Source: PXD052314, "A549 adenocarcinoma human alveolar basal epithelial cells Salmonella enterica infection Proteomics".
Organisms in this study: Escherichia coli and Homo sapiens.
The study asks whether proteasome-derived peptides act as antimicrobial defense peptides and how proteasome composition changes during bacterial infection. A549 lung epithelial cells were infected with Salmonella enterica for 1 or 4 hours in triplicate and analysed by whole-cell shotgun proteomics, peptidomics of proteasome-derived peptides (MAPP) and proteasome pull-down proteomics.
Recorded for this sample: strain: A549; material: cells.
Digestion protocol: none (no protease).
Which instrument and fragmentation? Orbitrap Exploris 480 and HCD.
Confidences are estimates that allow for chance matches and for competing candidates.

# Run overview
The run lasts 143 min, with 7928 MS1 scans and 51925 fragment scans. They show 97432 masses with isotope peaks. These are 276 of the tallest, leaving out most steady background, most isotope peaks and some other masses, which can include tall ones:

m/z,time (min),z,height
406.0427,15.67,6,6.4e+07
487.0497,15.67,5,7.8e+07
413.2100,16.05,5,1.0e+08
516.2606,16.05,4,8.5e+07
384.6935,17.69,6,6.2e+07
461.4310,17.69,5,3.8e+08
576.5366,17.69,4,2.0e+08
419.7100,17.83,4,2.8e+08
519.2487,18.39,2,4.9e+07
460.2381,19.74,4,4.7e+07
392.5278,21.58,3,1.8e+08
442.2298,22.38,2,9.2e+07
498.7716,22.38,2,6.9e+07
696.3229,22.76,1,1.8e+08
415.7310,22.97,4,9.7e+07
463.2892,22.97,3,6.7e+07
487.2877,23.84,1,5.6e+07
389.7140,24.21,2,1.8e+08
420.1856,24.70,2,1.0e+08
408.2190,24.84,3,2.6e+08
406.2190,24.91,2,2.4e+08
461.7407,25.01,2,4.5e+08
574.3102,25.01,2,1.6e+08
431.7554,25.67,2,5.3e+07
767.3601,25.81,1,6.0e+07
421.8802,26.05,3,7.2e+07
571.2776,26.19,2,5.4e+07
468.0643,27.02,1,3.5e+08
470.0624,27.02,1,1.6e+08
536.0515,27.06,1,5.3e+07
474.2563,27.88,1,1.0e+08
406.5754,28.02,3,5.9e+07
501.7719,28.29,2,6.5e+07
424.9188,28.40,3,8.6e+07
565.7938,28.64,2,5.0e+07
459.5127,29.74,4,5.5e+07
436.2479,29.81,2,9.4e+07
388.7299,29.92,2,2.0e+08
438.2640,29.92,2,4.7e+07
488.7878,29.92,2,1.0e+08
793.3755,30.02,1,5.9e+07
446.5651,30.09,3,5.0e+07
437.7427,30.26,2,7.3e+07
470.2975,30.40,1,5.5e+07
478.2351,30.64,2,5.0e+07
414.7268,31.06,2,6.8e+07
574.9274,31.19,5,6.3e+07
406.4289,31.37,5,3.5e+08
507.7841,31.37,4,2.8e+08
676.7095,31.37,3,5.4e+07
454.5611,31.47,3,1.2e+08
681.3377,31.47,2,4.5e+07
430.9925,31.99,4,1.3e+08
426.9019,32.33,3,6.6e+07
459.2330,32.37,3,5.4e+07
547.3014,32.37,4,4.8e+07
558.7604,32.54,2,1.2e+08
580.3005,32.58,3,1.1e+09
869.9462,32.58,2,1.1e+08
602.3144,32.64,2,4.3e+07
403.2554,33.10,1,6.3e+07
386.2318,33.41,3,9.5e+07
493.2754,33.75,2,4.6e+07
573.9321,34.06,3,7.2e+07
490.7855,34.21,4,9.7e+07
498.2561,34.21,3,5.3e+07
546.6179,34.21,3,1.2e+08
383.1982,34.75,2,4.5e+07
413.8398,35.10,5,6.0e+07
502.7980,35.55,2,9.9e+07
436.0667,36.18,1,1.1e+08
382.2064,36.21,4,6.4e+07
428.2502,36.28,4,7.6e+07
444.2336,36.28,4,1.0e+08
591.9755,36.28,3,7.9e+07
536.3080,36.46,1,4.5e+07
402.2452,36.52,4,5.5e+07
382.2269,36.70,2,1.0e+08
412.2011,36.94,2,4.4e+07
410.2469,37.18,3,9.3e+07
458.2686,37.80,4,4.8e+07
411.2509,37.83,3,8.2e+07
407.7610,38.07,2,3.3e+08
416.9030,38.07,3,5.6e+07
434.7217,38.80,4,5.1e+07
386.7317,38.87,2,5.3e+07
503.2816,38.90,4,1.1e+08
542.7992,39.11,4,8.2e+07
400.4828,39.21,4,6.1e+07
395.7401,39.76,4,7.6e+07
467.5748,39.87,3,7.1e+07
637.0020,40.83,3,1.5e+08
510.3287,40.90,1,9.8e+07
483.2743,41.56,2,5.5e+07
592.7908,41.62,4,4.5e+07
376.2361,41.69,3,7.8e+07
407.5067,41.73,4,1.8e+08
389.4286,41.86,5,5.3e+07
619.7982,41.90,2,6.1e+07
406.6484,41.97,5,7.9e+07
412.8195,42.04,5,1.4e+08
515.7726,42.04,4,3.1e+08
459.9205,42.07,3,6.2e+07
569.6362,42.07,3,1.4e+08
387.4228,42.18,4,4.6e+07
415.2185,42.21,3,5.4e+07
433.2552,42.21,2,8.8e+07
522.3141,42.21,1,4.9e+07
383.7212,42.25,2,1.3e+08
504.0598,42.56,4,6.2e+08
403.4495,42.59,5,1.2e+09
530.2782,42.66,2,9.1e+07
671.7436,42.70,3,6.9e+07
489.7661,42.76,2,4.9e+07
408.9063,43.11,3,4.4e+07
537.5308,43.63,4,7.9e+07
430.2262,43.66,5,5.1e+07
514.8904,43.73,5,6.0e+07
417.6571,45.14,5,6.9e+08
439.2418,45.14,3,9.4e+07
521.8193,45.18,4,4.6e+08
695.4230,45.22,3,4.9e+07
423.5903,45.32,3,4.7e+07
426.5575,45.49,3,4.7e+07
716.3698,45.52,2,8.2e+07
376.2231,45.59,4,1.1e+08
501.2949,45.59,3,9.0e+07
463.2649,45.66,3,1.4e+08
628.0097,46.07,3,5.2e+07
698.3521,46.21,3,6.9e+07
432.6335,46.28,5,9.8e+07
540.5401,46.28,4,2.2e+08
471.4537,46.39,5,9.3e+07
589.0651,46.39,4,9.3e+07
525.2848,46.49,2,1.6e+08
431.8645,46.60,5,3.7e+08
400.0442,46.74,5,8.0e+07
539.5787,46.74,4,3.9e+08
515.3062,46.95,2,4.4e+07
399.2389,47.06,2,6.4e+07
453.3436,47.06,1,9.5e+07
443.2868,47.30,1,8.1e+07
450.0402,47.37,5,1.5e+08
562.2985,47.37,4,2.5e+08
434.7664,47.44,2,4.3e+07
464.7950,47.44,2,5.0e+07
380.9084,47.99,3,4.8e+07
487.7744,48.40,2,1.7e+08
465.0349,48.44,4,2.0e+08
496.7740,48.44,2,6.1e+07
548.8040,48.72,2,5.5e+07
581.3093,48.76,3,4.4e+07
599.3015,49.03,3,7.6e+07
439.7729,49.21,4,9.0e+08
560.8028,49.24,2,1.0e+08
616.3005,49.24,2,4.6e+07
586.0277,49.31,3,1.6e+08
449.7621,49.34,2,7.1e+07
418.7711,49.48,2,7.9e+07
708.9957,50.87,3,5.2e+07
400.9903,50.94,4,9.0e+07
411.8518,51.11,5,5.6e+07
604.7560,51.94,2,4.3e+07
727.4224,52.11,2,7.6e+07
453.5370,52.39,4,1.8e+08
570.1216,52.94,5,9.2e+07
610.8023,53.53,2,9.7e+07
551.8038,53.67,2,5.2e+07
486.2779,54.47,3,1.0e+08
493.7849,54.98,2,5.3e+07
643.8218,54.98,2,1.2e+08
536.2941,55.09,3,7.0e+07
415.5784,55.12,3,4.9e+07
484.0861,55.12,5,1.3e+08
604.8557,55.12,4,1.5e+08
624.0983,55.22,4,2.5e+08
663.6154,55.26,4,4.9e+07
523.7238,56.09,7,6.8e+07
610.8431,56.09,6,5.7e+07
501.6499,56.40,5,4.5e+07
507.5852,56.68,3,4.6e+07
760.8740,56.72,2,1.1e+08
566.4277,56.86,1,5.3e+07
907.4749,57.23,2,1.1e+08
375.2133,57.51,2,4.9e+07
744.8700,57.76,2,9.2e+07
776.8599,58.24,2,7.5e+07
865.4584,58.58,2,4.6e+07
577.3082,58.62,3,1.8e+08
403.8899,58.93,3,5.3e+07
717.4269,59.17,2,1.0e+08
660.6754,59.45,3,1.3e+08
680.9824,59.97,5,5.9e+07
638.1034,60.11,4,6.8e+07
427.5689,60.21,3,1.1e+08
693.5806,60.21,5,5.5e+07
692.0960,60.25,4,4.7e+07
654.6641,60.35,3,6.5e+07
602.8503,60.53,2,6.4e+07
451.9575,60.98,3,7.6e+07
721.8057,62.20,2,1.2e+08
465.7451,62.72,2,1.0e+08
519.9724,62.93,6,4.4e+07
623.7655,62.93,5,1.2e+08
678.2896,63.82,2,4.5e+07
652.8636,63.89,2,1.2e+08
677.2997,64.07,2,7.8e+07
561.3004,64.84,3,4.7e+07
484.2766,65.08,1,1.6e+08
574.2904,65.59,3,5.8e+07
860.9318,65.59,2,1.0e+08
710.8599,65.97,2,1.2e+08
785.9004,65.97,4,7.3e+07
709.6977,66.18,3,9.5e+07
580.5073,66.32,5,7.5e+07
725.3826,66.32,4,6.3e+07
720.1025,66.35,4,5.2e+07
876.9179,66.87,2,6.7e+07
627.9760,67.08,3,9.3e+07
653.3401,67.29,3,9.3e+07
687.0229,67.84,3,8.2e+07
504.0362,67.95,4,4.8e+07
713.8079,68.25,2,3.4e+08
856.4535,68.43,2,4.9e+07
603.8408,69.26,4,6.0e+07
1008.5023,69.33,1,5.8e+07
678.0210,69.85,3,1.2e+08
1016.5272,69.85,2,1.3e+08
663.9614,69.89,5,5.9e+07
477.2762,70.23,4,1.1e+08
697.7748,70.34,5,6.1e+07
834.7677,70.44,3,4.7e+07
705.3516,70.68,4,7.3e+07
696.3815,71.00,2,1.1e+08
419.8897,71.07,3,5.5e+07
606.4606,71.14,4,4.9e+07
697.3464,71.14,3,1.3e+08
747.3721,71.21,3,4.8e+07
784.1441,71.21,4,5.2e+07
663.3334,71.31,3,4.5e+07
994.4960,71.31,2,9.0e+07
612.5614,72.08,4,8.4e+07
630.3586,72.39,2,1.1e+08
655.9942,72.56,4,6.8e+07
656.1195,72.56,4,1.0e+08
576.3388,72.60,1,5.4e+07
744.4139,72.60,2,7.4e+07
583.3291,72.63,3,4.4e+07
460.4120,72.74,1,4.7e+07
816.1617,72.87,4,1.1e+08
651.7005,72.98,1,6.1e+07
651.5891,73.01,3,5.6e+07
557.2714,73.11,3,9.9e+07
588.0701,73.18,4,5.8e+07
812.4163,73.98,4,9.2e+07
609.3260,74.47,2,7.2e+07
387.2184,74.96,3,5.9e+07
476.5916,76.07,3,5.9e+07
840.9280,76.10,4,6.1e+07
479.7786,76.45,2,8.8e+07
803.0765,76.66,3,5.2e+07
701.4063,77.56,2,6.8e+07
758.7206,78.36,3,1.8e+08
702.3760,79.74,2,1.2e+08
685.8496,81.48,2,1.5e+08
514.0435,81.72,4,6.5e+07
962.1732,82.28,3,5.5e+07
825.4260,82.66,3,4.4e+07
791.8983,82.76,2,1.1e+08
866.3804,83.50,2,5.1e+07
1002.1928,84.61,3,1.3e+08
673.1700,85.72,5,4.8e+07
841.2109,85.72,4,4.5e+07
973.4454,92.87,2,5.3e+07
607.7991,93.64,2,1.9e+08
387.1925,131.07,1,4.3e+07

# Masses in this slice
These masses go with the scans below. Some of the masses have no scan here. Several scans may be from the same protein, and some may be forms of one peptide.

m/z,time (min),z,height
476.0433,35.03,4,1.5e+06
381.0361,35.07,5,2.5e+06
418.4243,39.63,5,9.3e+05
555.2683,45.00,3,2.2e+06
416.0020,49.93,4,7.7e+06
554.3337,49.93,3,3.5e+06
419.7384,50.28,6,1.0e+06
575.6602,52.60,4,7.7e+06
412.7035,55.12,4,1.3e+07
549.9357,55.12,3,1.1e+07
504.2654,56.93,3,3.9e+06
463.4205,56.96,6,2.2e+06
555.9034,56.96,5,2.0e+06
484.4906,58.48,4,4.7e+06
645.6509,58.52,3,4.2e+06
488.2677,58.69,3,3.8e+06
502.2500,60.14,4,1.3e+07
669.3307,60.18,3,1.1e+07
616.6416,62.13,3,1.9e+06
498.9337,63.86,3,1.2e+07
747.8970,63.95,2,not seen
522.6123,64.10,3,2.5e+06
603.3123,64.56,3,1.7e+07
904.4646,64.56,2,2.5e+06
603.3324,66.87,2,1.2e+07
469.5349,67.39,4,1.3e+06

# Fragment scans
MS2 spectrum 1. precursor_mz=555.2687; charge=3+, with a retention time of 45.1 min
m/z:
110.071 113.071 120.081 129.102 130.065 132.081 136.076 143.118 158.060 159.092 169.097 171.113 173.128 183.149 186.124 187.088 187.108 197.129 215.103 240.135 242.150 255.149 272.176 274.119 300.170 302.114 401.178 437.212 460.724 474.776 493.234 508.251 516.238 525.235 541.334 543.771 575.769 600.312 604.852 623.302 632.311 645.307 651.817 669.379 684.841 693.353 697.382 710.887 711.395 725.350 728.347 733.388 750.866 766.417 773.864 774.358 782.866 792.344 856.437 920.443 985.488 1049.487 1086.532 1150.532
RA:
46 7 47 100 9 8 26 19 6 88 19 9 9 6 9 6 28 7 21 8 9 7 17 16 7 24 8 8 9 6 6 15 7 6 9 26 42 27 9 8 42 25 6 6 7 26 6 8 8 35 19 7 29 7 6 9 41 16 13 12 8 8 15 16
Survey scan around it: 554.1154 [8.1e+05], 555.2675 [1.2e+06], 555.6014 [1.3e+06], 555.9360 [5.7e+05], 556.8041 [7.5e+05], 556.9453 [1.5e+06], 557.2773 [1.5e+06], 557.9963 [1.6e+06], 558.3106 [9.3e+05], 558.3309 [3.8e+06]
Shortlist: {"VDWLTEKM(ox)HARDF": "99%"}
Protein: Eukaryotic initiation factor 4A-I (EIF4A1, P60842) (or a close relative)
Ion assignments: 110.071 = imm. H, 120.081 = imm. F, 159.092 = imm. W, 187.108 = a2, 215.103 = b2, 272.176 = int WL-28, 274.119 = int DW-28, 300.170 = int WL, 302.114 = int DW, 401.178 = b3, 437.212 = y3, 460.724 = y7^2, 508.251 = y4, 516.238 = y8-18^2, 525.235 = y8^2, 543.771 = y9-64^2, 575.769 = y9^2, 600.312 = y10-64^2, 623.302 = y10-18^2, 632.311 = y10^2, 645.307 = y5, 693.353 = y11-64^2, 725.350 = y11^2, 728.347 = y6-64, 750.866 = y12-64^2, 773.864 = y12-18^2, 774.358 = y12-17^2, 782.866 = y12^2, 792.344 = y6, 856.437 = y7-64, 920.443 = y7, 985.488 = y8-64, 1049.487 = y8, 1086.532 = y9-64, 1150.532 = y9

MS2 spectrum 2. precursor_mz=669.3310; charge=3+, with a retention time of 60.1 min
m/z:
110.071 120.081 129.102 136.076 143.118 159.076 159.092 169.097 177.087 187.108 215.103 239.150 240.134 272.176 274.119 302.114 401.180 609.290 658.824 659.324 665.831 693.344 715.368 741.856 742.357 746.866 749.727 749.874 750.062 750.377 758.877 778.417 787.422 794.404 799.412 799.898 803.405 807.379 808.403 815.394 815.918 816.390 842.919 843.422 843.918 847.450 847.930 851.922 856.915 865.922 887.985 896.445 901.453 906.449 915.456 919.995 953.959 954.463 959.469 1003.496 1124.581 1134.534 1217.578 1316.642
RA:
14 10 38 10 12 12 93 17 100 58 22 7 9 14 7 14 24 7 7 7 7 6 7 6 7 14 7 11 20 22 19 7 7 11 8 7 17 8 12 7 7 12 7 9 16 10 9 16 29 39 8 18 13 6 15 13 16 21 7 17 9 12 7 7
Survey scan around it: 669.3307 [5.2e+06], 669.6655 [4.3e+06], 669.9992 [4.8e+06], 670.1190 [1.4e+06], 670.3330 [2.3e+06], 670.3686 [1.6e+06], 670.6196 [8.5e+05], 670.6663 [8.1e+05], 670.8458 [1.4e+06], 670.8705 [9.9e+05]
Relative to scan 1, this peptide measures about 342.19 Da heavier. The peaks in common include scan 1's b2 and b3. Moved by the same mass, divided by the ion's charge: scan 1's y6 to 1134.534 (y10 here), y9^2 to 746.866 (y13^2 here), y10^2 to 803.405 (y14^2 here), y11^2 to 896.445 (y15^2 here), y12^2 to 953.959 (y16^2 here).
Shortlist: {"VDWLTEKMHARDFTVSA": "99%"}
Protein: Eukaryotic initiation factor 4A-I (EIF4A1, P60842) (or a close relative)
Ion assignments: 110.071 = imm. H, 120.081 = imm. F, 159.076 = y2-18, 159.092 = imm. W, 177.087 = y2, 187.108 = a2, 215.103 = b2, 274.119 = int DW-28, 302.114 = int DW, 401.180 = b3, 741.856 = b12^2, 742.357 = b12^2 iso1, 746.866 = y13^2, 794.404 = y14-18^2, 803.405 = y14^2, 815.394 = b13^2, 856.915 = b14-18^2, 865.922 = b14^2, 896.445 = y15^2, 906.449 = b15-18^2, 915.456 = b15^2, 953.959 = y16^2, 954.463 = y16^2 iso1, 1003.496 = b8, 1134.534 = y10

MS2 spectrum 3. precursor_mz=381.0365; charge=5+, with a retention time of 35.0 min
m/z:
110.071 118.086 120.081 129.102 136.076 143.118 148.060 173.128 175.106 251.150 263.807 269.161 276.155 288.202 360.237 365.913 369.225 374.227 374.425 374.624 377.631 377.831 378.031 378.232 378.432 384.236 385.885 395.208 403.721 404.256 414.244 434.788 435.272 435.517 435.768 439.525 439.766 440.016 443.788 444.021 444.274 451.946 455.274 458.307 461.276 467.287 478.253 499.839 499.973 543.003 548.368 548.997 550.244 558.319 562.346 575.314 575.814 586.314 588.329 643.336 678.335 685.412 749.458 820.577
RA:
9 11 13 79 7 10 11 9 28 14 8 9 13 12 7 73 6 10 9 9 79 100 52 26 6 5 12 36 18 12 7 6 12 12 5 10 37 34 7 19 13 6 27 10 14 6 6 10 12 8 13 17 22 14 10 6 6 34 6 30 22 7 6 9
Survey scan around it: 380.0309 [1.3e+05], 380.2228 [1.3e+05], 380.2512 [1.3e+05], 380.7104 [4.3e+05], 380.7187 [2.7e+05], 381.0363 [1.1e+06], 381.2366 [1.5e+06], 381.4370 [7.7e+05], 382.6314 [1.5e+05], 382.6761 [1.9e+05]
Shortlist: {"KKFMRDPIRILVKKE": "90%"}
Protein: Eukaryotic initiation factor 4A-I (EIF4A1, P60842) (or a close relative)
Ion assignments: 120.081 = imm. F, 129.102 = b2^2, 148.060 = y1, 276.155 = y2, 365.913 = y9^3, 377.631 = parent-17^5, 377.831 = parent-17^5 iso1, 378.031 = parent-17^5 iso2, 378.232 = parent-17^5 iso3, 395.208 = b6-17^2, 403.721 = b6^2, 434.788 = y7-17^2, 499.839 = y8^2, 499.973 = b12^3, 548.368 = y9^2, 548.997 = y13^3, 550.244 = int FMRD, 749.458 = b12^2

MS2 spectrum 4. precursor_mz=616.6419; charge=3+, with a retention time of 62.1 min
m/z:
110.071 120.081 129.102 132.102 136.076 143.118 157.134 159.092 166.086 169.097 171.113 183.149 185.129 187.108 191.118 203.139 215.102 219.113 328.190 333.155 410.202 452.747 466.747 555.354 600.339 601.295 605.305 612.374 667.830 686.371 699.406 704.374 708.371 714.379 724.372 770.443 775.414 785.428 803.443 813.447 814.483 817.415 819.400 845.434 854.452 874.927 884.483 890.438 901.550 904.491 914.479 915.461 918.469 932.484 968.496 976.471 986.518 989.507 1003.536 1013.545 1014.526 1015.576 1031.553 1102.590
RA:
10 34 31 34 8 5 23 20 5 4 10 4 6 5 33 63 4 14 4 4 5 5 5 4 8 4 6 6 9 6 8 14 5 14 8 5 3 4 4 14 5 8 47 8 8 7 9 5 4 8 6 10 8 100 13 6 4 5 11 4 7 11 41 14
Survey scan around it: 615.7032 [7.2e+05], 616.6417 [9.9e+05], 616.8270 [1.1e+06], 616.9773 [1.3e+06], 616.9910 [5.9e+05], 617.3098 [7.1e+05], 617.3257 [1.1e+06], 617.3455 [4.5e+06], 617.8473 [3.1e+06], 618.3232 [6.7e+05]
Compared with scan 2, this peptide measures about 158.07 Da lighter. Shared peaks include scan 2's b2. Shifted by that mass, divided by the ion's charge: that scan's y10 to 976.471 (y8 here), y13^2 to 667.830 (y11^2 here), y14^2 to 724.372 (y12^2 here), y15^2 to 817.415 (y13^2 here), y16^2 to 874.927 (y14^2 here).
Shortlist: {"VDWLTEKMHARDFTV": "99%"}
Protein: Eukaryotic initiation factor 4A-I (EIF4A1, P60842) (or a close relative)
Ion assignments: 110.071 = imm. H, 120.081 = imm. F, 159.092 = imm. W, 187.108 = a2, 215.102 = b2, 667.830 = y11^2, 708.371 = y6, 724.372 = y12^2, 817.415 = y13^2, 845.434 = y7, 854.452 = b7-18, 874.927 = y14^2, 976.471 = y8

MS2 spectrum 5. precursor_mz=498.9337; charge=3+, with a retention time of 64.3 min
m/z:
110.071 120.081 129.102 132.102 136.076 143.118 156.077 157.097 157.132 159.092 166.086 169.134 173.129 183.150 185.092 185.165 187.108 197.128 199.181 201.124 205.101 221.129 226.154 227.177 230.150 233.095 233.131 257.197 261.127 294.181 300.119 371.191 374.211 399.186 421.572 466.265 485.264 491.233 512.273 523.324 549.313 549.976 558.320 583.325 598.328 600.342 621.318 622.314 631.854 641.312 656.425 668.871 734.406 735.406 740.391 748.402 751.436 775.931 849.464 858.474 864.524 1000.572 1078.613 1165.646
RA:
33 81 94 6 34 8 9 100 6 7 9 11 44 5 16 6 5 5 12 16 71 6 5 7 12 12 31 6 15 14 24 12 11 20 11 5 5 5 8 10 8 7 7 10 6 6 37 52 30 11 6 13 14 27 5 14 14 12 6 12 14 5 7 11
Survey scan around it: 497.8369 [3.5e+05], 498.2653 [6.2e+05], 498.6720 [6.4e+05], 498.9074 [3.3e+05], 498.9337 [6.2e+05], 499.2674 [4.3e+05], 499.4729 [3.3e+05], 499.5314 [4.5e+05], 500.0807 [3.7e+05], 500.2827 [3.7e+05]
Shortlist: {"TMPSDVLEVTKKF": "99%"}
Protein: Eukaryotic initiation factor 4A-I (EIF4A1, P60842)
Ion assignments: 120.081 = imm. F, 166.086 = y1, 205.101 = a2, 233.095 = b2, 294.181 = y2, 300.119 = int PSD, 399.186 = int PSDV, 421.572 = y11^3, 512.273 = int PSDVL, 523.324 = y4, 583.325 = y10^2, 631.854 = y11^2, 641.312 = int PSDVLE, 734.406 = y6-17, 751.436 = y6, 864.524 = y7, 1078.613 = y9, 1165.646 = y10

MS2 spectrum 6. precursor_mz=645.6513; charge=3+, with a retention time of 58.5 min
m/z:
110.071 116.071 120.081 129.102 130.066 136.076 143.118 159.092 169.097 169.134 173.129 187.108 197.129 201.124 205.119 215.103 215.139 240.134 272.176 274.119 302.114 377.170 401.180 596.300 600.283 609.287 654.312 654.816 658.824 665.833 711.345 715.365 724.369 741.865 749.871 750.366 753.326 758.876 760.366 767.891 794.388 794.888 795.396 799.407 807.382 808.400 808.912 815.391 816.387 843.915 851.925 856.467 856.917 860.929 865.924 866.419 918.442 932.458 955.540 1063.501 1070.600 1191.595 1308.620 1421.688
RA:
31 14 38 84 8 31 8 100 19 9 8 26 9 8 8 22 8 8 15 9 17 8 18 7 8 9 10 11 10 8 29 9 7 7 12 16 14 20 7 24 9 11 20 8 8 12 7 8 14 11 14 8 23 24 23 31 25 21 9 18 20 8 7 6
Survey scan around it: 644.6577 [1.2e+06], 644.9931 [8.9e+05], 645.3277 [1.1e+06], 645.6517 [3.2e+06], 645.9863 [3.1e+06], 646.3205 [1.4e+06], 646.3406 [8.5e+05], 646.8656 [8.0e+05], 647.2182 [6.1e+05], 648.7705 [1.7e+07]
Relative to scan 2, this peptide measures about 71.04 Da lighter. Shared peaks include that scan's b2, b3, b12^2, b13^2 and b14^2. Moved by the same mass, divided by the ion's charge: scan 2's y10 to 1063.501 (y9 here), y13^2 to 711.345 (y12^2 here), y14^2 to 767.891 (y13^2 here), y15^2 to 860.929 (y14^2 here), y16^2 to 918.442 (y15^2 here).
Shortlist: {"VDWLTEKMHARDFTVS": "99%"}
Protein: Eukaryotic initiation factor 4A-I (EIF4A1, P60842) (or a close relative)
Ion assignments: 110.071 = imm. H, 120.081 = imm. F, 159.092 = imm. W, 173.129 = int TV-28, 187.108 = a2, 197.129 = int LT-18, 201.124 = int TV, 205.119 = y2, 215.103 = b2, 215.139 = int LT, 274.119 = int DW-28, 302.114 = int DW, 401.180 = b3, 596.300 = y10^2, 711.345 = y12^2, 724.369 = y6, 741.865 = b12^2, 758.876 = y13-18^2, 767.891 = y13^2, 795.396 = y7, 815.391 = b13^2, 851.925 = y14-18^2, 856.917 = b14-18^2, 860.929 = y14^2, 865.924 = b14^2, 866.419 = b14^2 iso1, 918.442 = y15^2, 932.458 = y8, 1063.501 = y9, 1191.595 = y10, 1421.688 = y12

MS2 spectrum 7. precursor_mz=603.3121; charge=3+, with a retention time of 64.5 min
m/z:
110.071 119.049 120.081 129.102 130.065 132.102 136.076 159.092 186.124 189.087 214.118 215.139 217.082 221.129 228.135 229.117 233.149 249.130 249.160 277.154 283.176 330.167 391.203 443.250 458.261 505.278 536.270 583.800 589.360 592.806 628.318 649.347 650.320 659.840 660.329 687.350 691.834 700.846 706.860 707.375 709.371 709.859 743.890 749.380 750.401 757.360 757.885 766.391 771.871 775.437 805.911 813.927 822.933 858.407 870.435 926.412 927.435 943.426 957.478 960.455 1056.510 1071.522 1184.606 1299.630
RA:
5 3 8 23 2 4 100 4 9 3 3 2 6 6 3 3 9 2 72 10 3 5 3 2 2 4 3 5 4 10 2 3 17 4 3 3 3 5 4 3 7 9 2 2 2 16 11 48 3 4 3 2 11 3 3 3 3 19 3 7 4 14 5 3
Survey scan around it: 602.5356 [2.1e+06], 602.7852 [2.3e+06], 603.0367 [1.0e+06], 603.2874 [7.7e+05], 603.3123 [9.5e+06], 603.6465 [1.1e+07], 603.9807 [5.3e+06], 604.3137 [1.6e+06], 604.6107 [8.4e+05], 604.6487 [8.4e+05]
Shortlist: {"YINVEREEWKLDTL": "99%"}
Protein: Eukaryotic initiation factor 4A-I (EIF4A1, P60842) (or a close relative)
Ion assignments: 132.102 = y1, 136.076 = imm. Y, 159.092 = imm. W, 186.124 = int NV-28, 189.087 = int DT-28, 214.118 = int NV, 215.139 = y2-18, 217.082 = int DT, 228.135 = int IN, 229.117 = int VE, 233.149 = y2, 249.160 = a2, 277.154 = b2, 330.167 = y3-18, 443.250 = y4-18, 458.261 = int KLDT, 589.360 = y5, 659.840 = y10^2, 709.371 = y11^2, 757.885 = y12-17^2, 766.391 = y12^2, 775.437 = y6, 813.927 = y13-18^2, 822.933 = y13^2

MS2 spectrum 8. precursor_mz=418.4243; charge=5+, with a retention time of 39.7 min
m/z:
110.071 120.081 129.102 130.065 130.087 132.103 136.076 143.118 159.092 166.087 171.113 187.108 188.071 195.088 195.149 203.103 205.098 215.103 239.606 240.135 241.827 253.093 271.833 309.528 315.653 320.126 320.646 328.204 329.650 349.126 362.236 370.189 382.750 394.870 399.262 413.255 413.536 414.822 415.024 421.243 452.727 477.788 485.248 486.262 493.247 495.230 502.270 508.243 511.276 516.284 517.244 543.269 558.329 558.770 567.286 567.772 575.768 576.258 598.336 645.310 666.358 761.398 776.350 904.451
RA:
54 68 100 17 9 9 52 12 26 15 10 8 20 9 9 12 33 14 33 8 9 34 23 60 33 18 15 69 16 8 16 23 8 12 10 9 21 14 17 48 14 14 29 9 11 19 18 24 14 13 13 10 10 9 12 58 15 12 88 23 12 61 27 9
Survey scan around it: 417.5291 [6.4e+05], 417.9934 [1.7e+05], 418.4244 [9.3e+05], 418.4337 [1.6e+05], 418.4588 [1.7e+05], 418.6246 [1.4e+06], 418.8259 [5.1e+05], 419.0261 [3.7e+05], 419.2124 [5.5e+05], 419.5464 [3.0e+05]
Shortlist: {"RRKVDWLTEKMHARDF": "99%"}
Protein: Eukaryotic initiation factor 4A-I (EIF4A1, P60842) (or a close relative)
Ion assignments: 110.071 = imm. H, 120.081 = imm. F, 159.092 = imm. W, 166.087 = y1, 328.204 = b5^2, 414.822 = parent-18^5, 415.024 = parent-17^5, 421.243 = b6^2, 452.727 = y7^2, 477.788 = b7^2, 517.244 = y8^2, 558.770 = y9-18^2, 567.772 = y9^2, 645.310 = y5, 776.350 = y6, 904.451 = y7

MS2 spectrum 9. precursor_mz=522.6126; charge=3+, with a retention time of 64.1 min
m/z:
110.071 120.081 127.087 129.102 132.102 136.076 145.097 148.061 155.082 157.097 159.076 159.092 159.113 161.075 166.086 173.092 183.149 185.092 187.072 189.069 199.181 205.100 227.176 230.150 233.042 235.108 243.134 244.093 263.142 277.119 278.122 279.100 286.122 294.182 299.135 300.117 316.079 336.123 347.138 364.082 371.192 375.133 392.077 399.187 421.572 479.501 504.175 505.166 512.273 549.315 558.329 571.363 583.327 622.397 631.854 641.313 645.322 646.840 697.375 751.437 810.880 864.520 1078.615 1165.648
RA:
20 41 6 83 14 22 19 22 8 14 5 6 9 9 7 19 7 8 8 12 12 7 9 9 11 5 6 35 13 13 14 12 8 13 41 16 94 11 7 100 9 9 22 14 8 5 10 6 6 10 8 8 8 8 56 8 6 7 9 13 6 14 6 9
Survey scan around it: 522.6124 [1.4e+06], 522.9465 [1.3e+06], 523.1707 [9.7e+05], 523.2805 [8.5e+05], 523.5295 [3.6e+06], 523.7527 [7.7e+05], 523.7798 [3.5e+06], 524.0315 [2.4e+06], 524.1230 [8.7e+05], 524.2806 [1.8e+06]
Relative to scan 5, this peptide measures about 71.04 Da heavier. Shared peaks include that scan's y2, y6, y7, y9, y10, y10^2, y11^2 and y11^3.
Shortlist: {"ATMPSDVLEVTKKF": "99%"}
Protein: Eukaryotic initiation factor 4A-I (EIF4A1, P60842)
Ion assignments: 120.081 = imm. F, 145.097 = a2, 155.082 = b2-18, 166.086 = y1, 173.092 = b2, 286.122 = b3-18, 294.182 = y2, 300.117 = int PSD, 399.187 = int PSDV, 421.572 = y11^3, 512.273 = int PSDVL, 583.327 = y10^2, 622.397 = y5, 631.854 = y11^2, 641.313 = int PSDVLE, 697.375 = y12^2, 751.437 = y6, 864.520 = y7, 1078.615 = y9, 1165.648 = y10

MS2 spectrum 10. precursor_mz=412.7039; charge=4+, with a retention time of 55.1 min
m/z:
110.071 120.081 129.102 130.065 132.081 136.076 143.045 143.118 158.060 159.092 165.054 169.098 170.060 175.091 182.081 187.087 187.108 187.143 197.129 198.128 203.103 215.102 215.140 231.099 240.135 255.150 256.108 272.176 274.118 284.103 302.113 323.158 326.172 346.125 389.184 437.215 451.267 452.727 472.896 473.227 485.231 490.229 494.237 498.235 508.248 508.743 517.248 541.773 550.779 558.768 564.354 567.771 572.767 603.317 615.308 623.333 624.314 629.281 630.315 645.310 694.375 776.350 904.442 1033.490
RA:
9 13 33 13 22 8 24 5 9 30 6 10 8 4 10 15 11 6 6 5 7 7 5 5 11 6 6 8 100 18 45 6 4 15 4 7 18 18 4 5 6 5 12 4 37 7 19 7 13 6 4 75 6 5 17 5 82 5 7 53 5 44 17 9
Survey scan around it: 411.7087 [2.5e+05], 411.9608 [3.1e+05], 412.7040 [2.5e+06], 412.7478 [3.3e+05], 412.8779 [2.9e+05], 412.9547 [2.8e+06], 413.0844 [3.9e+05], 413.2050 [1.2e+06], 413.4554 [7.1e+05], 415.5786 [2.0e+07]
Relative to scan 1, this peptide measures about 16.00 Da lighter. Shared peaks include scan 1's b2, y3, y4 and y5. Shifted by that mass, divided by the ion's charge: scan 1's y6 to 776.350, y7 to 904.442, y7^2 to 452.727, y8 to 1033.490, y8^2 to 517.248.
Shortlist: {"VDWLTEKMHARDF": "99%"}
Protein: Eukaryotic initiation factor 4A-I (EIF4A1, P60842) (or a close relative)
Ion assignments: 110.071 = imm. H, 120.081 = imm. F, 159.092 = imm. W, 187.108 = a2, 187.143 = int LT-28, 197.129 = int LT-18, 203.103 = int TE-28, 215.102 = b2, 215.140 = int LT, 231.099 = int TE, 274.118 = int DW-28, 302.113 = int DW, 323.158 = y5^2, 389.184 = int EKM, 437.215 = y3, 452.727 = y7^2, 508.248 = y4, 517.248 = y8^2, 558.768 = y9-18^2, 567.771 = y9^2, 615.308 = b5, 624.314 = y10^2, 645.310 = y5, 776.350 = y6, 904.442 = y7, 1033.490 = y8

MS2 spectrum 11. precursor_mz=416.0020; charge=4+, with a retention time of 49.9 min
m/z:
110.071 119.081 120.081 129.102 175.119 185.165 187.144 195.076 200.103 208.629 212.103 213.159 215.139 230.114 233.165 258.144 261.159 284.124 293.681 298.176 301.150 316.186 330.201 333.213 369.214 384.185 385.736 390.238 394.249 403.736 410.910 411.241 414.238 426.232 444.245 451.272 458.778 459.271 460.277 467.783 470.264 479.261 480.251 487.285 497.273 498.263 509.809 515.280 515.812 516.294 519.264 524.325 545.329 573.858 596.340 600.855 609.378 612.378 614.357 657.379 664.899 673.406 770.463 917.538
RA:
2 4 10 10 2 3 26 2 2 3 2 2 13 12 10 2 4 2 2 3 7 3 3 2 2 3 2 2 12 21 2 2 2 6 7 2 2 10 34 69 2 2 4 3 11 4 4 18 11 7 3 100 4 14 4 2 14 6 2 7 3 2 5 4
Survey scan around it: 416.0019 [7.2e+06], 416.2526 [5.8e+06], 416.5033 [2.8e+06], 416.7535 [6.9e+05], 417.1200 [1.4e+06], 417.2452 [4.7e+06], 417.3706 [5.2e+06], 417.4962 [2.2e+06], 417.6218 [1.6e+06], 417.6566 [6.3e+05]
Shortlist: {"TITQAVIFINTRRK": "50%", "TITQAVIFLNTRRK": "50%"}
Protein: Eukaryotic initiation factor 4A-I (EIF4A1, P60842) (or a close relative)
Ion assignments (best match): 120.081 = imm. F, 129.102 = y1-18, 185.165 = int VI-28, 187.144 = a2, 200.103 = int QA, 212.103 = int TQ-18, 213.159 = int VI, 215.139 = b2, 230.114 = int TQ, 233.165 = int IF-28, 261.159 = int IF, 298.176 = b3-18, 301.150 = int TQA, 316.186 = b3, 385.736 = y6-17^2, 394.249 = y6^2, 414.238 = int ITQA, 426.232 = b4-18, 444.245 = b4, 458.778 = y7-18^2, 459.271 = y7-17^2, 467.783 = y7^2, 487.285 = a5, 497.273 = b5-18, 515.280 = b5, 515.812 = y8-17^2, 524.325 = y8^2, 573.858 = y9^2, 596.340 = b6-18, 609.378 = y10^2, 657.379 = y5-17, 664.899 = y11-17^2, 673.406 = y11^2, 770.463 = y6-17, 917.538 = y7-17

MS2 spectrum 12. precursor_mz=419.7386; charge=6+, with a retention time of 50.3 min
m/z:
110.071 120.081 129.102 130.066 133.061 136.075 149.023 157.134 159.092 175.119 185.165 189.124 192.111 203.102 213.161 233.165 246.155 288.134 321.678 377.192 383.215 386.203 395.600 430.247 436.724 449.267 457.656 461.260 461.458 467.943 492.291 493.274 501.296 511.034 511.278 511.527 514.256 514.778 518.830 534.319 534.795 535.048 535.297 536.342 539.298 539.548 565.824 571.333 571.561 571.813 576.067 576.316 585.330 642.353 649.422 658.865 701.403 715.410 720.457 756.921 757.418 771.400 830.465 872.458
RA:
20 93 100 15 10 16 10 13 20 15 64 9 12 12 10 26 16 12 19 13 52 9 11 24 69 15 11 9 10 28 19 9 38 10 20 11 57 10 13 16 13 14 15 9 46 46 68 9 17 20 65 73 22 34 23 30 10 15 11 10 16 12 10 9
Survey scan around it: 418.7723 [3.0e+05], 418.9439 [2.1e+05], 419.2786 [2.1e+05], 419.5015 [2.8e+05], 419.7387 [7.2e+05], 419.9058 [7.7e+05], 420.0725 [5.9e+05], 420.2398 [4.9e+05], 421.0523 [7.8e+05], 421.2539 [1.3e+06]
Shortlist: {"VIFINTRRKVDWLTEKMHAR": "45%", "VIFLNTRRKVDWLTEKMHAR": "45%"}
Protein: Eukaryotic initiation factor 4A-I (EIF4A1, P60842) (or a close relative)
Ion assignments (best match): 110.071 = imm. H, 120.081 = imm. F, 159.092 = imm. W, 175.119 = y1, 185.165 = a2, 192.111 = y3^2, 213.161 = b2, 246.155 = y2, 321.678 = y5^2, 377.192 = y6-18^2, 383.215 = y3, 386.203 = y6^2, 436.724 = y7^2, 492.291 = b8-17^2, 493.274 = y8^2, 514.256 = y4, 642.353 = y5, 771.400 = y6, 872.458 = y7

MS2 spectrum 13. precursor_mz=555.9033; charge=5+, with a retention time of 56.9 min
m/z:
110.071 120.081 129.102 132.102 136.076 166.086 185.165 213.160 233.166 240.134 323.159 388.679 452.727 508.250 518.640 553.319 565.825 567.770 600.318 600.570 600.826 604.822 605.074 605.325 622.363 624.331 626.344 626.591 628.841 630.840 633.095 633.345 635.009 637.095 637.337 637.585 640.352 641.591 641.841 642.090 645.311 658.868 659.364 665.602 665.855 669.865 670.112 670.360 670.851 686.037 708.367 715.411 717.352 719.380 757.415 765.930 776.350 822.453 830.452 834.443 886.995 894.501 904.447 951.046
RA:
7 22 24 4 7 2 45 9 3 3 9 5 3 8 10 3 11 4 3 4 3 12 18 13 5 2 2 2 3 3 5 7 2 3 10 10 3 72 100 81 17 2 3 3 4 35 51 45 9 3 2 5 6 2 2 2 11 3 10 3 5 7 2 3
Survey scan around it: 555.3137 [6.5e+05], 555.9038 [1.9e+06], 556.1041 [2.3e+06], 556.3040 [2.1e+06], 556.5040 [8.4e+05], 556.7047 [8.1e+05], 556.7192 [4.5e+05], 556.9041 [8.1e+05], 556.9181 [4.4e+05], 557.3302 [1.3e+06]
Shortlist: {"VIFINTRRKVDWLTEKMHARDF": "45%", "VIFLNTRRKVDWLTEKMHARDF": "45%"}
Protein: Eukaryotic initiation factor 4A-I (EIF4A1, P60842) (or a close relative)
Ion assignments (best match): 110.071 = imm. H, 120.081 = imm. F, 166.086 = y1, 185.165 = a2, 213.160 = b2, 323.159 = y5^2, 388.679 = y6^2, 452.727 = y7^2, 508.250 = y4, 567.770 = y9^2, 645.311 = y5, 717.352 = y11^2, 776.350 = y6, 904.447 = y7

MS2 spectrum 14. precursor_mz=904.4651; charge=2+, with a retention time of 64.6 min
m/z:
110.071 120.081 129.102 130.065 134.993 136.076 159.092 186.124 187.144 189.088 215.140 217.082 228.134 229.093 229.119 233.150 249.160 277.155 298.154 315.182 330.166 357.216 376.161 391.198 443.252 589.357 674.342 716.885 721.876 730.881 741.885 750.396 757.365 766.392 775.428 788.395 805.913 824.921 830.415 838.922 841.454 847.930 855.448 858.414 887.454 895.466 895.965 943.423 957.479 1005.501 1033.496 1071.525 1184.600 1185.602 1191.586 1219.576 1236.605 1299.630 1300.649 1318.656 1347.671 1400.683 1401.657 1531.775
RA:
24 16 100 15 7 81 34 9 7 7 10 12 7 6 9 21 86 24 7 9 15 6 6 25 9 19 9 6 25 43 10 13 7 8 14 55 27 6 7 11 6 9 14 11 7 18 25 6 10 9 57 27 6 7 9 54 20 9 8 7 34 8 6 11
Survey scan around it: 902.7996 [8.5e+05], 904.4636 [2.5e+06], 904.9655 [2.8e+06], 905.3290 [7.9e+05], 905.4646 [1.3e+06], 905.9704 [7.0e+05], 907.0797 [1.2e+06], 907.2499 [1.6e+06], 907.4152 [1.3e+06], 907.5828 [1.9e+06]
The same neutral mass as scan 7, in a different charge state and at about the same time. The peaks in common include scan 7's b2, y2, y5 and y12^2.
Shortlist: {"YINVEREEWKLDTL": "99%"}
Protein: Eukaryotic initiation factor 4A-I (EIF4A1, P60842) (or a close relative)
Ion assignments: 136.076 = imm. Y, 159.092 = imm. W, 189.088 = int DT-28, 215.140 = y2-18, 217.082 = int DT, 228.134 = int IN, 229.119 = int VE, 233.150 = y2, 249.160 = a2, 277.155 = b2, 315.182 = int WK, 330.166 = y3-18, 357.216 = int KLD, 391.198 = b3, 443.252 = y4-18, 589.357 = y5, 674.342 = b10^2, 721.876 = b11-18^2, 730.881 = b11^2, 766.392 = y12^2, 788.395 = b12^2, 838.922 = b13^2, 887.454 = y7-17, 895.466 = parent-18^2, 895.965 = parent-18^2 iso1, 1005.501 = a8, 1033.496 = b8, 1191.586 = a9, 1219.576 = b9, 1300.649 = y10-18, 1318.656 = y10, 1347.671 = b10, 1531.775 = y12

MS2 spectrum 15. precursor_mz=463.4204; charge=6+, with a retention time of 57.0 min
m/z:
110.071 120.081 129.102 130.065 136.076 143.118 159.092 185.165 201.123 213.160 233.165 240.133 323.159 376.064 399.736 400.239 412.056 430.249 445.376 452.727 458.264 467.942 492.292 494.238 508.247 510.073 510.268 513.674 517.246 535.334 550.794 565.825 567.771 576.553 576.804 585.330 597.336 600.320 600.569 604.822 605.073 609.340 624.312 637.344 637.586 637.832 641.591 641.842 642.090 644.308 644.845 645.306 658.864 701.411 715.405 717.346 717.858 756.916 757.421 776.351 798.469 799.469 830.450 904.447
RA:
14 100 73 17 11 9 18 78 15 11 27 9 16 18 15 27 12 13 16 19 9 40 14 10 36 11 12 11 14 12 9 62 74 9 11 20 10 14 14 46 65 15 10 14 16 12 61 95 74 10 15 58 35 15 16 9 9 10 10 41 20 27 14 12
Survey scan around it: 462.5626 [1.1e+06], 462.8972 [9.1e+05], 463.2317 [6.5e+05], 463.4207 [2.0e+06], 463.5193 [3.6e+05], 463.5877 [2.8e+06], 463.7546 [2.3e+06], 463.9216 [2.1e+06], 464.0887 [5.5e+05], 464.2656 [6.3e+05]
Shortlist: {"VIFINTRRKVDWLTEKMHARDF": "45%", "VIFLNTRRKVDWLTEKMHARDF": "45%"}
Protein: Eukaryotic initiation factor 4A-I (EIF4A1, P60842) (or a close relative)
Ion assignments (best match): 110.071 = imm. H, 120.081 = imm. F, 159.092 = imm. W, 185.165 = a2, 213.160 = b2, 323.159 = y5^2, 452.727 = y7^2, 492.292 = b8-17^2, 508.247 = y4, 517.246 = y8^2, 567.771 = y9^2, 624.312 = y10^2, 645.306 = y5, 717.346 = y11^2, 776.351 = y6, 904.447 = y7

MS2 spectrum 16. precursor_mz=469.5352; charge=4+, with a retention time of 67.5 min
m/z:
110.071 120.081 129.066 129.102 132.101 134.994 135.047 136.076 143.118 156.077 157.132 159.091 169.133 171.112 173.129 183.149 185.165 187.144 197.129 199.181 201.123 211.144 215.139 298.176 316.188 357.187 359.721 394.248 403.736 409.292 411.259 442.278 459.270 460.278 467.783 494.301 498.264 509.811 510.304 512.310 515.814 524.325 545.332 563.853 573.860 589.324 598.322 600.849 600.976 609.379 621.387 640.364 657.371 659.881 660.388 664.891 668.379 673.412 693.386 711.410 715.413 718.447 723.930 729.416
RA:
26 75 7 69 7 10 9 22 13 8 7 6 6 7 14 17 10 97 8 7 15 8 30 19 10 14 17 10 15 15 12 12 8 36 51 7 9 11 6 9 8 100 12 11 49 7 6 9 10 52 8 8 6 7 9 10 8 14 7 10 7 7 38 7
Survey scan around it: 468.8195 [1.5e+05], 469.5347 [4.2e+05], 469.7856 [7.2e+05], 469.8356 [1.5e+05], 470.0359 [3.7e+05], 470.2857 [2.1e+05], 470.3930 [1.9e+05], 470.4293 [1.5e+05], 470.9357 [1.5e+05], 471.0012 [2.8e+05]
Shortlist: {"TLTITQAVIFINTRRK": "50%", "TLTITQAVIFLNTRRK": "50%"}
Protein: Eukaryotic initiation factor 4A-I (EIF4A1, P60842) (or a close relative)
Ion assignments (best match): 120.081 = imm. F, 129.102 = y1-18, 143.118 = int AV-28, 171.112 = int AV, 187.144 = a2, 197.129 = b2-18, 215.139 = b2, 298.176 = b3-18, 316.188 = b3, 394.248 = y6^2, 411.259 = b4-18, 459.270 = y7-17^2, 467.783 = y7^2, 512.310 = b5-18, 515.814 = y8-17^2, 524.325 = y8^2, 573.860 = y9^2, 609.379 = y10^2, 640.364 = b6-18, 664.891 = y11-17^2, 673.412 = y11^2, 711.410 = b7-18, 715.413 = y12-17^2, 723.930 = y12^2, 729.416 = b7

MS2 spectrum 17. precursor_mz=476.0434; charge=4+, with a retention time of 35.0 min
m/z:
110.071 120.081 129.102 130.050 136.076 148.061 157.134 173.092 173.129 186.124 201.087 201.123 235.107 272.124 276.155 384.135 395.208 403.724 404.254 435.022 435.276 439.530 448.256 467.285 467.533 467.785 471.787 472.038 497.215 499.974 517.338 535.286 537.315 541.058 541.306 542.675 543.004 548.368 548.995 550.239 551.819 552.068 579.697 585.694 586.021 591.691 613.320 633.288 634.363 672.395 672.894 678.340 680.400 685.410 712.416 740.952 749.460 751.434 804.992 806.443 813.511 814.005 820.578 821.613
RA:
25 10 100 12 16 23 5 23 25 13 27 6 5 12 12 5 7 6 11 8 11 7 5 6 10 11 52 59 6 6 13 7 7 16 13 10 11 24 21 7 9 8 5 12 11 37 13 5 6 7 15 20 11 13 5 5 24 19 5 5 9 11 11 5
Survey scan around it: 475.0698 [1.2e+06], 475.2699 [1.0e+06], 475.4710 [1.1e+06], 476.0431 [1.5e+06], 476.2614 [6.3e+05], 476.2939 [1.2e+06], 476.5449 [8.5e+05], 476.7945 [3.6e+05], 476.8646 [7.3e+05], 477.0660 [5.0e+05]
Same neutral mass as scan 3, in a different charge state and at about the same time. Shared peaks include that scan's b2^2, b6^2, b12^2, b12^3, y1, y2, y9^2 and y13^3.
Shortlist: {"KKFMRDPIRILVKKE": "90%"}
Protein: Eukaryotic initiation factor 4A-I (EIF4A1, P60842) (or a close relative)
Ion assignments: 120.081 = imm. F, 129.102 = b2^2, 130.050 = y1-18, 148.061 = y1, 276.155 = y2, 395.208 = b6-17^2, 403.724 = b6^2, 404.254 = y3, 471.787 = parent-17^4, 472.038 = parent-17^4 iso1, 499.974 = b12^3, 542.675 = b13^3, 548.368 = y9^2, 548.995 = y13^3, 591.691 = y14^3, 740.952 = b12-17^2, 749.460 = b12^2, 804.992 = b13-17^2, 806.443 = b6, 813.511 = b13^2

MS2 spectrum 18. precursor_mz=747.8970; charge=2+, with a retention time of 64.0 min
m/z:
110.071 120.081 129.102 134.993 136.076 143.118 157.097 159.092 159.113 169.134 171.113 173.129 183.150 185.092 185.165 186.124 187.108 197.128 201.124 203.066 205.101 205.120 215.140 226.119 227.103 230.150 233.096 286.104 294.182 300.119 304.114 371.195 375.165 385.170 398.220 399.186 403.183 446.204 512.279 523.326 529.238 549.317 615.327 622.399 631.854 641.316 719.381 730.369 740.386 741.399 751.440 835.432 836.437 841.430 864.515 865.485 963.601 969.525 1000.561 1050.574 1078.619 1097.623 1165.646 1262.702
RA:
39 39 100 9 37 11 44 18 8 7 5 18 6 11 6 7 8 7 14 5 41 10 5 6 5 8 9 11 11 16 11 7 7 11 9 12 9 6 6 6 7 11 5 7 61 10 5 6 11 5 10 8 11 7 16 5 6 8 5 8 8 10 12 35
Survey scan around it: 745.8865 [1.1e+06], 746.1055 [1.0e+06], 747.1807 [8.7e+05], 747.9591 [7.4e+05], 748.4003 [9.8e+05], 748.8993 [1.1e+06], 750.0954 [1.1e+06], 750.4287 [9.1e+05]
The same neutral mass as scan 5, in a different charge state and at about the same time. Shared peaks include scan 5's b2, y2, y4, y6, y7, y9, y10 and y11^2.
Shortlist: {"TMPSDVLEVTKKF": "99%"}
Protein: Eukaryotic initiation factor 4A-I (EIF4A1, P60842)
Ion assignments: 120.081 = imm. F, 205.101 = a2, 233.096 = b2, 294.182 = y2, 300.119 = int PSD, 399.186 = int PSDV, 523.326 = y4, 622.399 = y5, 631.854 = y11^2, 641.316 = int PSDVLE, 751.440 = y6, 864.515 = y7, 963.601 = y8, 1078.619 = y9, 1165.646 = y10, 1262.702 = y11

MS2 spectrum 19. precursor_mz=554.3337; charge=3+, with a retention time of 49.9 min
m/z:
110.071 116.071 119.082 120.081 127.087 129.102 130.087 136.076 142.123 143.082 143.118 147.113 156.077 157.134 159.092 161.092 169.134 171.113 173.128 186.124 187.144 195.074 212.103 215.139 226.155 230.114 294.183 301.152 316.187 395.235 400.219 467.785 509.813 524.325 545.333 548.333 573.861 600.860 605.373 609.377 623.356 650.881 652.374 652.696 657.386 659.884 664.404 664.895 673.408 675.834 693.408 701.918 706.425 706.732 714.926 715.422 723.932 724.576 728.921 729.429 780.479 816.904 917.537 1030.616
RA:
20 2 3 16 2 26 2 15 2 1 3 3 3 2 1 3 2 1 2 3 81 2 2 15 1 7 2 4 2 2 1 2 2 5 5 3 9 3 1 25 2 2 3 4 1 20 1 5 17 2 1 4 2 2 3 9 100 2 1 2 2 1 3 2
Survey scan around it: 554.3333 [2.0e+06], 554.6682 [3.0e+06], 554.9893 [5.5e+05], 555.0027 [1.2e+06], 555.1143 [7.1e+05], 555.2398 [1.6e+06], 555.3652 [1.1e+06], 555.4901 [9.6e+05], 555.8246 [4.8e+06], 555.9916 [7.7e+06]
Shortlist: {"TITQAVIFINTRRK": "50%", "TITQAVIFLNTRRK": "50%"}
Protein: Eukaryotic initiation factor 4A-I (EIF4A1, P60842) (or a close relative)
Ion assignments (best match): 120.081 = imm. F, 129.102 = y1-18, 130.087 = y1-17, 143.118 = int AV-28, 147.113 = y1, 171.113 = int AV, 187.144 = a2, 212.103 = int TQ-18, 215.139 = b2, 230.114 = int TQ, 301.152 = int TQA, 316.187 = b3, 400.219 = int TQAV, 467.785 = y7^2, 524.325 = y8^2, 548.333 = parent-18^3, 573.861 = y9^2, 600.860 = y10-17^2, 609.377 = y10^2, 657.386 = y5-17, 664.404 = y11-18^2, 664.895 = y11-17^2, 673.408 = y11^2, 714.926 = y12-18^2, 715.422 = y12-17^2, 723.932 = y12^2, 780.479 = y13^2, 917.537 = y7-17, 1030.616 = y8-17

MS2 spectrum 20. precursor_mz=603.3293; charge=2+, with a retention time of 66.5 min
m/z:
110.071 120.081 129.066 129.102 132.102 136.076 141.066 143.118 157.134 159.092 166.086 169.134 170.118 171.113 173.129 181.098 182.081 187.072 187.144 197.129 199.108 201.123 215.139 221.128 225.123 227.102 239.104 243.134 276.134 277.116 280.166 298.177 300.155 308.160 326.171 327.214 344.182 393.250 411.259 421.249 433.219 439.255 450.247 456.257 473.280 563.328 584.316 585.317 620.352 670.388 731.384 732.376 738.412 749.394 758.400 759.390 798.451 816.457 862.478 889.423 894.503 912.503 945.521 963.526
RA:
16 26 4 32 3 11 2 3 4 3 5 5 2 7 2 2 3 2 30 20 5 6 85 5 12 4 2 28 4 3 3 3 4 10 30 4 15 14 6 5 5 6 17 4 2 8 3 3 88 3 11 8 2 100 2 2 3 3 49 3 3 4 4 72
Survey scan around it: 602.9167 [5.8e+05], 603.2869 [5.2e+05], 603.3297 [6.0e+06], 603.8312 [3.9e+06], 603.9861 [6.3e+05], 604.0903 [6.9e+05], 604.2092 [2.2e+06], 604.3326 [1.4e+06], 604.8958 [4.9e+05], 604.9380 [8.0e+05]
Shortlist: {"ELTLEGIRQF": "99%"}
Protein: Eukaryotic initiation factor 4A-I (EIF4A1, P60842)
Ion assignments: 120.081 = imm. F, 143.118 = int GI-28, 166.086 = y1, 171.113 = int GI, 187.072 = int EG, 215.139 = a2, 225.123 = b2-18, 243.134 = b2, 276.134 = y2-18, 277.116 = y2-17, 300.155 = int LEG, 326.171 = b3-18, 327.214 = int GIR, 344.182 = b3, 433.219 = y3-17, 439.255 = b4-18, 450.247 = y3, 456.257 = int EGIR, 563.328 = y4, 620.352 = y5, 731.384 = y6-18, 749.394 = y6, 862.478 = y7, 894.503 = b8-18, 945.521 = y8-18, 963.526 = y8

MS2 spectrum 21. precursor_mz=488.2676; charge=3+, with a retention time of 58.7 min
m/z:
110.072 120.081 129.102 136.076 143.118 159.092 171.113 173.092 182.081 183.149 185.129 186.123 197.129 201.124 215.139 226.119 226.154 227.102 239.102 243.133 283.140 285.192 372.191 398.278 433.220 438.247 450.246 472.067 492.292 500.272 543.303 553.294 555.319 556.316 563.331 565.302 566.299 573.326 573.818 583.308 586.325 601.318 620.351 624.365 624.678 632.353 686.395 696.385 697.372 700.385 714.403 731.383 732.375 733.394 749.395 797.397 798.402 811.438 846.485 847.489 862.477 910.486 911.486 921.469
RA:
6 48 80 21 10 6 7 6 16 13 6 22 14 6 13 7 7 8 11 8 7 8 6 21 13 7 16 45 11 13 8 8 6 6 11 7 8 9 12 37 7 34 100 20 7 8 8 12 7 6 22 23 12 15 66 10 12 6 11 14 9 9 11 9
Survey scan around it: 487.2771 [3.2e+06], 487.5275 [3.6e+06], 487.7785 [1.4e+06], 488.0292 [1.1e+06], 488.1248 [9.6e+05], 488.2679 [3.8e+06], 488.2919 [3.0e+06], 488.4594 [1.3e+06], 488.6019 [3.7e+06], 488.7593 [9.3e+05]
Compared with scan 20, this peptide measures about 257.14 Da heavier. The peaks in common include that scan's y3, y4, y5, y6 and y7. Shifted by that mass: that scan's b2 to 500.272 (b4 here), b3 to 601.318 (b5 here).
Shortlist: {"KEELTLEGIRQF": "99%"}
Protein: Eukaryotic initiation factor 4A-I (EIF4A1, P60842)
Ion assignments: 120.081 = imm. F, 143.118 = int GI-28, 171.113 = int GI, 197.129 = int LT-18, 215.139 = int LT, 243.133 = int EL, 433.220 = y3-17, 450.246 = y3, 500.272 = b4, 563.331 = y4, 573.326 = a5, 583.308 = b5-18, 601.318 = b5, 620.351 = y5, 697.372 = b6-17, 714.403 = b6, 731.383 = y6-18, 749.395 = y6, 862.477 = y7

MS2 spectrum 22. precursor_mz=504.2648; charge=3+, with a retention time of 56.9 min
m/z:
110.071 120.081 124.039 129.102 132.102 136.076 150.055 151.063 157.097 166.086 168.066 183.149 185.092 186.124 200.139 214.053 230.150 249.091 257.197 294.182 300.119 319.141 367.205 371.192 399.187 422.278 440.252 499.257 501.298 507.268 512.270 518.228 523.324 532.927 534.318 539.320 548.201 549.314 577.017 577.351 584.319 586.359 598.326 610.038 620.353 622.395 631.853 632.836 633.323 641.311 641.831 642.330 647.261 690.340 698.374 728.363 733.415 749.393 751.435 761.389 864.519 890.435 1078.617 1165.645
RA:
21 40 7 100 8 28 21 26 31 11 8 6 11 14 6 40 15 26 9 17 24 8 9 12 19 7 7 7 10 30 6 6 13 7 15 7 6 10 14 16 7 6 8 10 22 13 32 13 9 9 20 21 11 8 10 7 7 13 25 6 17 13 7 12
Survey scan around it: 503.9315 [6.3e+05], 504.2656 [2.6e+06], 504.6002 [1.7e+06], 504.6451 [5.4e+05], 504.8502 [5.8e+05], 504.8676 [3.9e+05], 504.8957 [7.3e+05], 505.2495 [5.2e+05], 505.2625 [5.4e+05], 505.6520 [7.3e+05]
Compared with scan 18, this peptide measures about 15.99 Da heavier. The peaks in common include that scan's y2, y4, y5, y6, y7, y9, y10 and y11^2. Shifted by that mass: that scan's b2 to 249.091.
Shortlist: {"TM(ox)PSDVLEVTKKF": "99%"}
Protein: Eukaryotic initiation factor 4A-I (EIF4A1, P60842)
Ion assignments: 120.081 = imm. F, 166.086 = y1, 185.092 = b2-64, 249.091 = b2, 294.182 = y2, 300.119 = int PSD, 399.187 = int PSDV, 422.278 = y3, 512.270 = int PSDVL, 523.324 = y4, 548.201 = b5, 622.395 = y5, 631.853 = y11^2, 641.311 = int PSDVLE, 751.435 = y6, 864.519 = y7, 1078.617 = y9, 1165.645 = y10

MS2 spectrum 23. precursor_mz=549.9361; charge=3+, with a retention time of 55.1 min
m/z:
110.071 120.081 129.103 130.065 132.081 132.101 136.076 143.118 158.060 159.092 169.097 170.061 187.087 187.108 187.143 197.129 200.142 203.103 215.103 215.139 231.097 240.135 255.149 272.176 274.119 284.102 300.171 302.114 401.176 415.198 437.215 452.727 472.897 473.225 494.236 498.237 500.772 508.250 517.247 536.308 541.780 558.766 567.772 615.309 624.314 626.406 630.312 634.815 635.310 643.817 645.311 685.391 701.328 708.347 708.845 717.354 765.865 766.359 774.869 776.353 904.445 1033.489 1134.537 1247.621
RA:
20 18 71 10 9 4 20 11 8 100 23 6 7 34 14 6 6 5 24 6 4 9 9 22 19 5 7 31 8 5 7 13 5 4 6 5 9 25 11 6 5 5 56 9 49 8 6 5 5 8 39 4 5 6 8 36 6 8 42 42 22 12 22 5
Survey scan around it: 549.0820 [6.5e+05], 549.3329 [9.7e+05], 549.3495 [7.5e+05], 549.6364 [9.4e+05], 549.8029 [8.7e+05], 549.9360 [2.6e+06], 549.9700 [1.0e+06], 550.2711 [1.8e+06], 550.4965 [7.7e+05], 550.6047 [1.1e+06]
The same neutral mass as scan 10, at another charge and at about the same time. Recurring here: that scan's y5, y6, y7, y7^2, y8, y8^2, y9^2 and y10^2.
Shortlist: {"VDWLTEKMHARDF": "99%"}
Protein: Eukaryotic initiation factor 4A-I (EIF4A1, P60842) (or a close relative)
Ion assignments: 110.071 = imm. H, 120.081 = imm. F, 159.092 = imm. W, 187.108 = a2, 187.143 = int LT-28, 197.129 = int LT-18, 203.103 = int TE-28, 215.103 = b2, 215.139 = int LT, 231.097 = int TE, 272.176 = int WL-28, 274.119 = int DW-28, 300.171 = int WL, 302.114 = int DW, 415.198 = int DWL, 437.215 = y3, 452.727 = y7^2, 508.250 = y4, 517.247 = y8^2, 558.766 = y9-18^2, 567.772 = y9^2, 615.309 = b5, 624.314 = y10^2, 645.311 = y5, 708.347 = y11-18^2, 708.845 = y11-17^2, 717.354 = y11^2, 765.865 = y12-18^2, 766.359 = y12-17^2, 774.869 = y12^2, 776.353 = y6, 904.445 = y7, 1033.489 = y8, 1134.537 = y9, 1247.621 = y10

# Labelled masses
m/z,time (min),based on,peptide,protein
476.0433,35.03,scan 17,KKFMRDPIRILVKKE,EIF4A1 (or a close relative)
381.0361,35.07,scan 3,KKFMRDPIRILVKKE,EIF4A1 (or a close relative)
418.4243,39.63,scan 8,RRKVDWLTEKMHARDF,EIF4A1 (or a close relative)
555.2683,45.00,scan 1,VDWLTEKM(ox)HARDF,EIF4A1 (or a close relative)
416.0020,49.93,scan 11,TITQAVIFINTRRK (I or L uncertain),EIF4A1 (or a close relative)
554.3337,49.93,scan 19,TITQAVIFINTRRK (I or L uncertain),EIF4A1 (or a close relative)
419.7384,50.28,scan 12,VIFINTRRKVDWLTEKMHAR (I or L uncertain),EIF4A1 (or a close relative)
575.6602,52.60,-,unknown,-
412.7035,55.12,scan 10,VDWLTEKMHARDF,EIF4A1 (or a close relative)
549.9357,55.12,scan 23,VDWLTEKMHARDF,EIF4A1 (or a close relative)
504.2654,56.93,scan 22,TM(ox)PSDVLEVTKKF,EIF4A1
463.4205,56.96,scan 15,VIFINTRRKVDWLTEKMHARDF (I or L uncertain),EIF4A1 (or a close relative)
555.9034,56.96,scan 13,VIFINTRRKVDWLTEKMHARDF (I or L uncertain),EIF4A1 (or a close relative)
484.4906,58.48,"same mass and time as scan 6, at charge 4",VDWLTEKMHARDFTVS,EIF4A1 (or a close relative)
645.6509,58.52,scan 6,VDWLTEKMHARDFTVS,EIF4A1 (or a close relative)
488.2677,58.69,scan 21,KEELTLEGIRQF,EIF4A1
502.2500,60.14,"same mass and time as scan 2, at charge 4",VDWLTEKMHARDFTVSA,EIF4A1 (or a close relative)
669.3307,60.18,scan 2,VDWLTEKMHARDFTVSA,EIF4A1 (or a close relative)
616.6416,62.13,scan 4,VDWLTEKMHARDFTV,EIF4A1 (or a close relative)
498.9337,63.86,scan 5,TMPSDVLEVTKKF,EIF4A1
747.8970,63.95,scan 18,TMPSDVLEVTKKF,EIF4A1
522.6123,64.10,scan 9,ATMPSDVLEVTKKF,EIF4A1
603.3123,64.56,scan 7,YINVEREEWKLDTL,EIF4A1 (or a close relative)
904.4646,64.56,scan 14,YINVEREEWKLDTL,EIF4A1 (or a close relative)
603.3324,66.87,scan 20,ELTLEGIRQF,EIF4A1
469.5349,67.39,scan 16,TLTITQAVIFINTRRK (I or L uncertain),EIF4A1 (or a close relative)

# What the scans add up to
- Scans 1, 2, 3, 4, 5, 6, 7, 8, 9, 10, 11, 12, 13, 14, 15, 16, 17, 18, 19, 20, 21, 22 and 23: 15 peptides of Eukaryotic initiation factor 4A-I (EIF4A1, P60842). These scans cover residues 214-263 and 269-301 of its 406 residues. 11 of the peptides could also come from a close relative.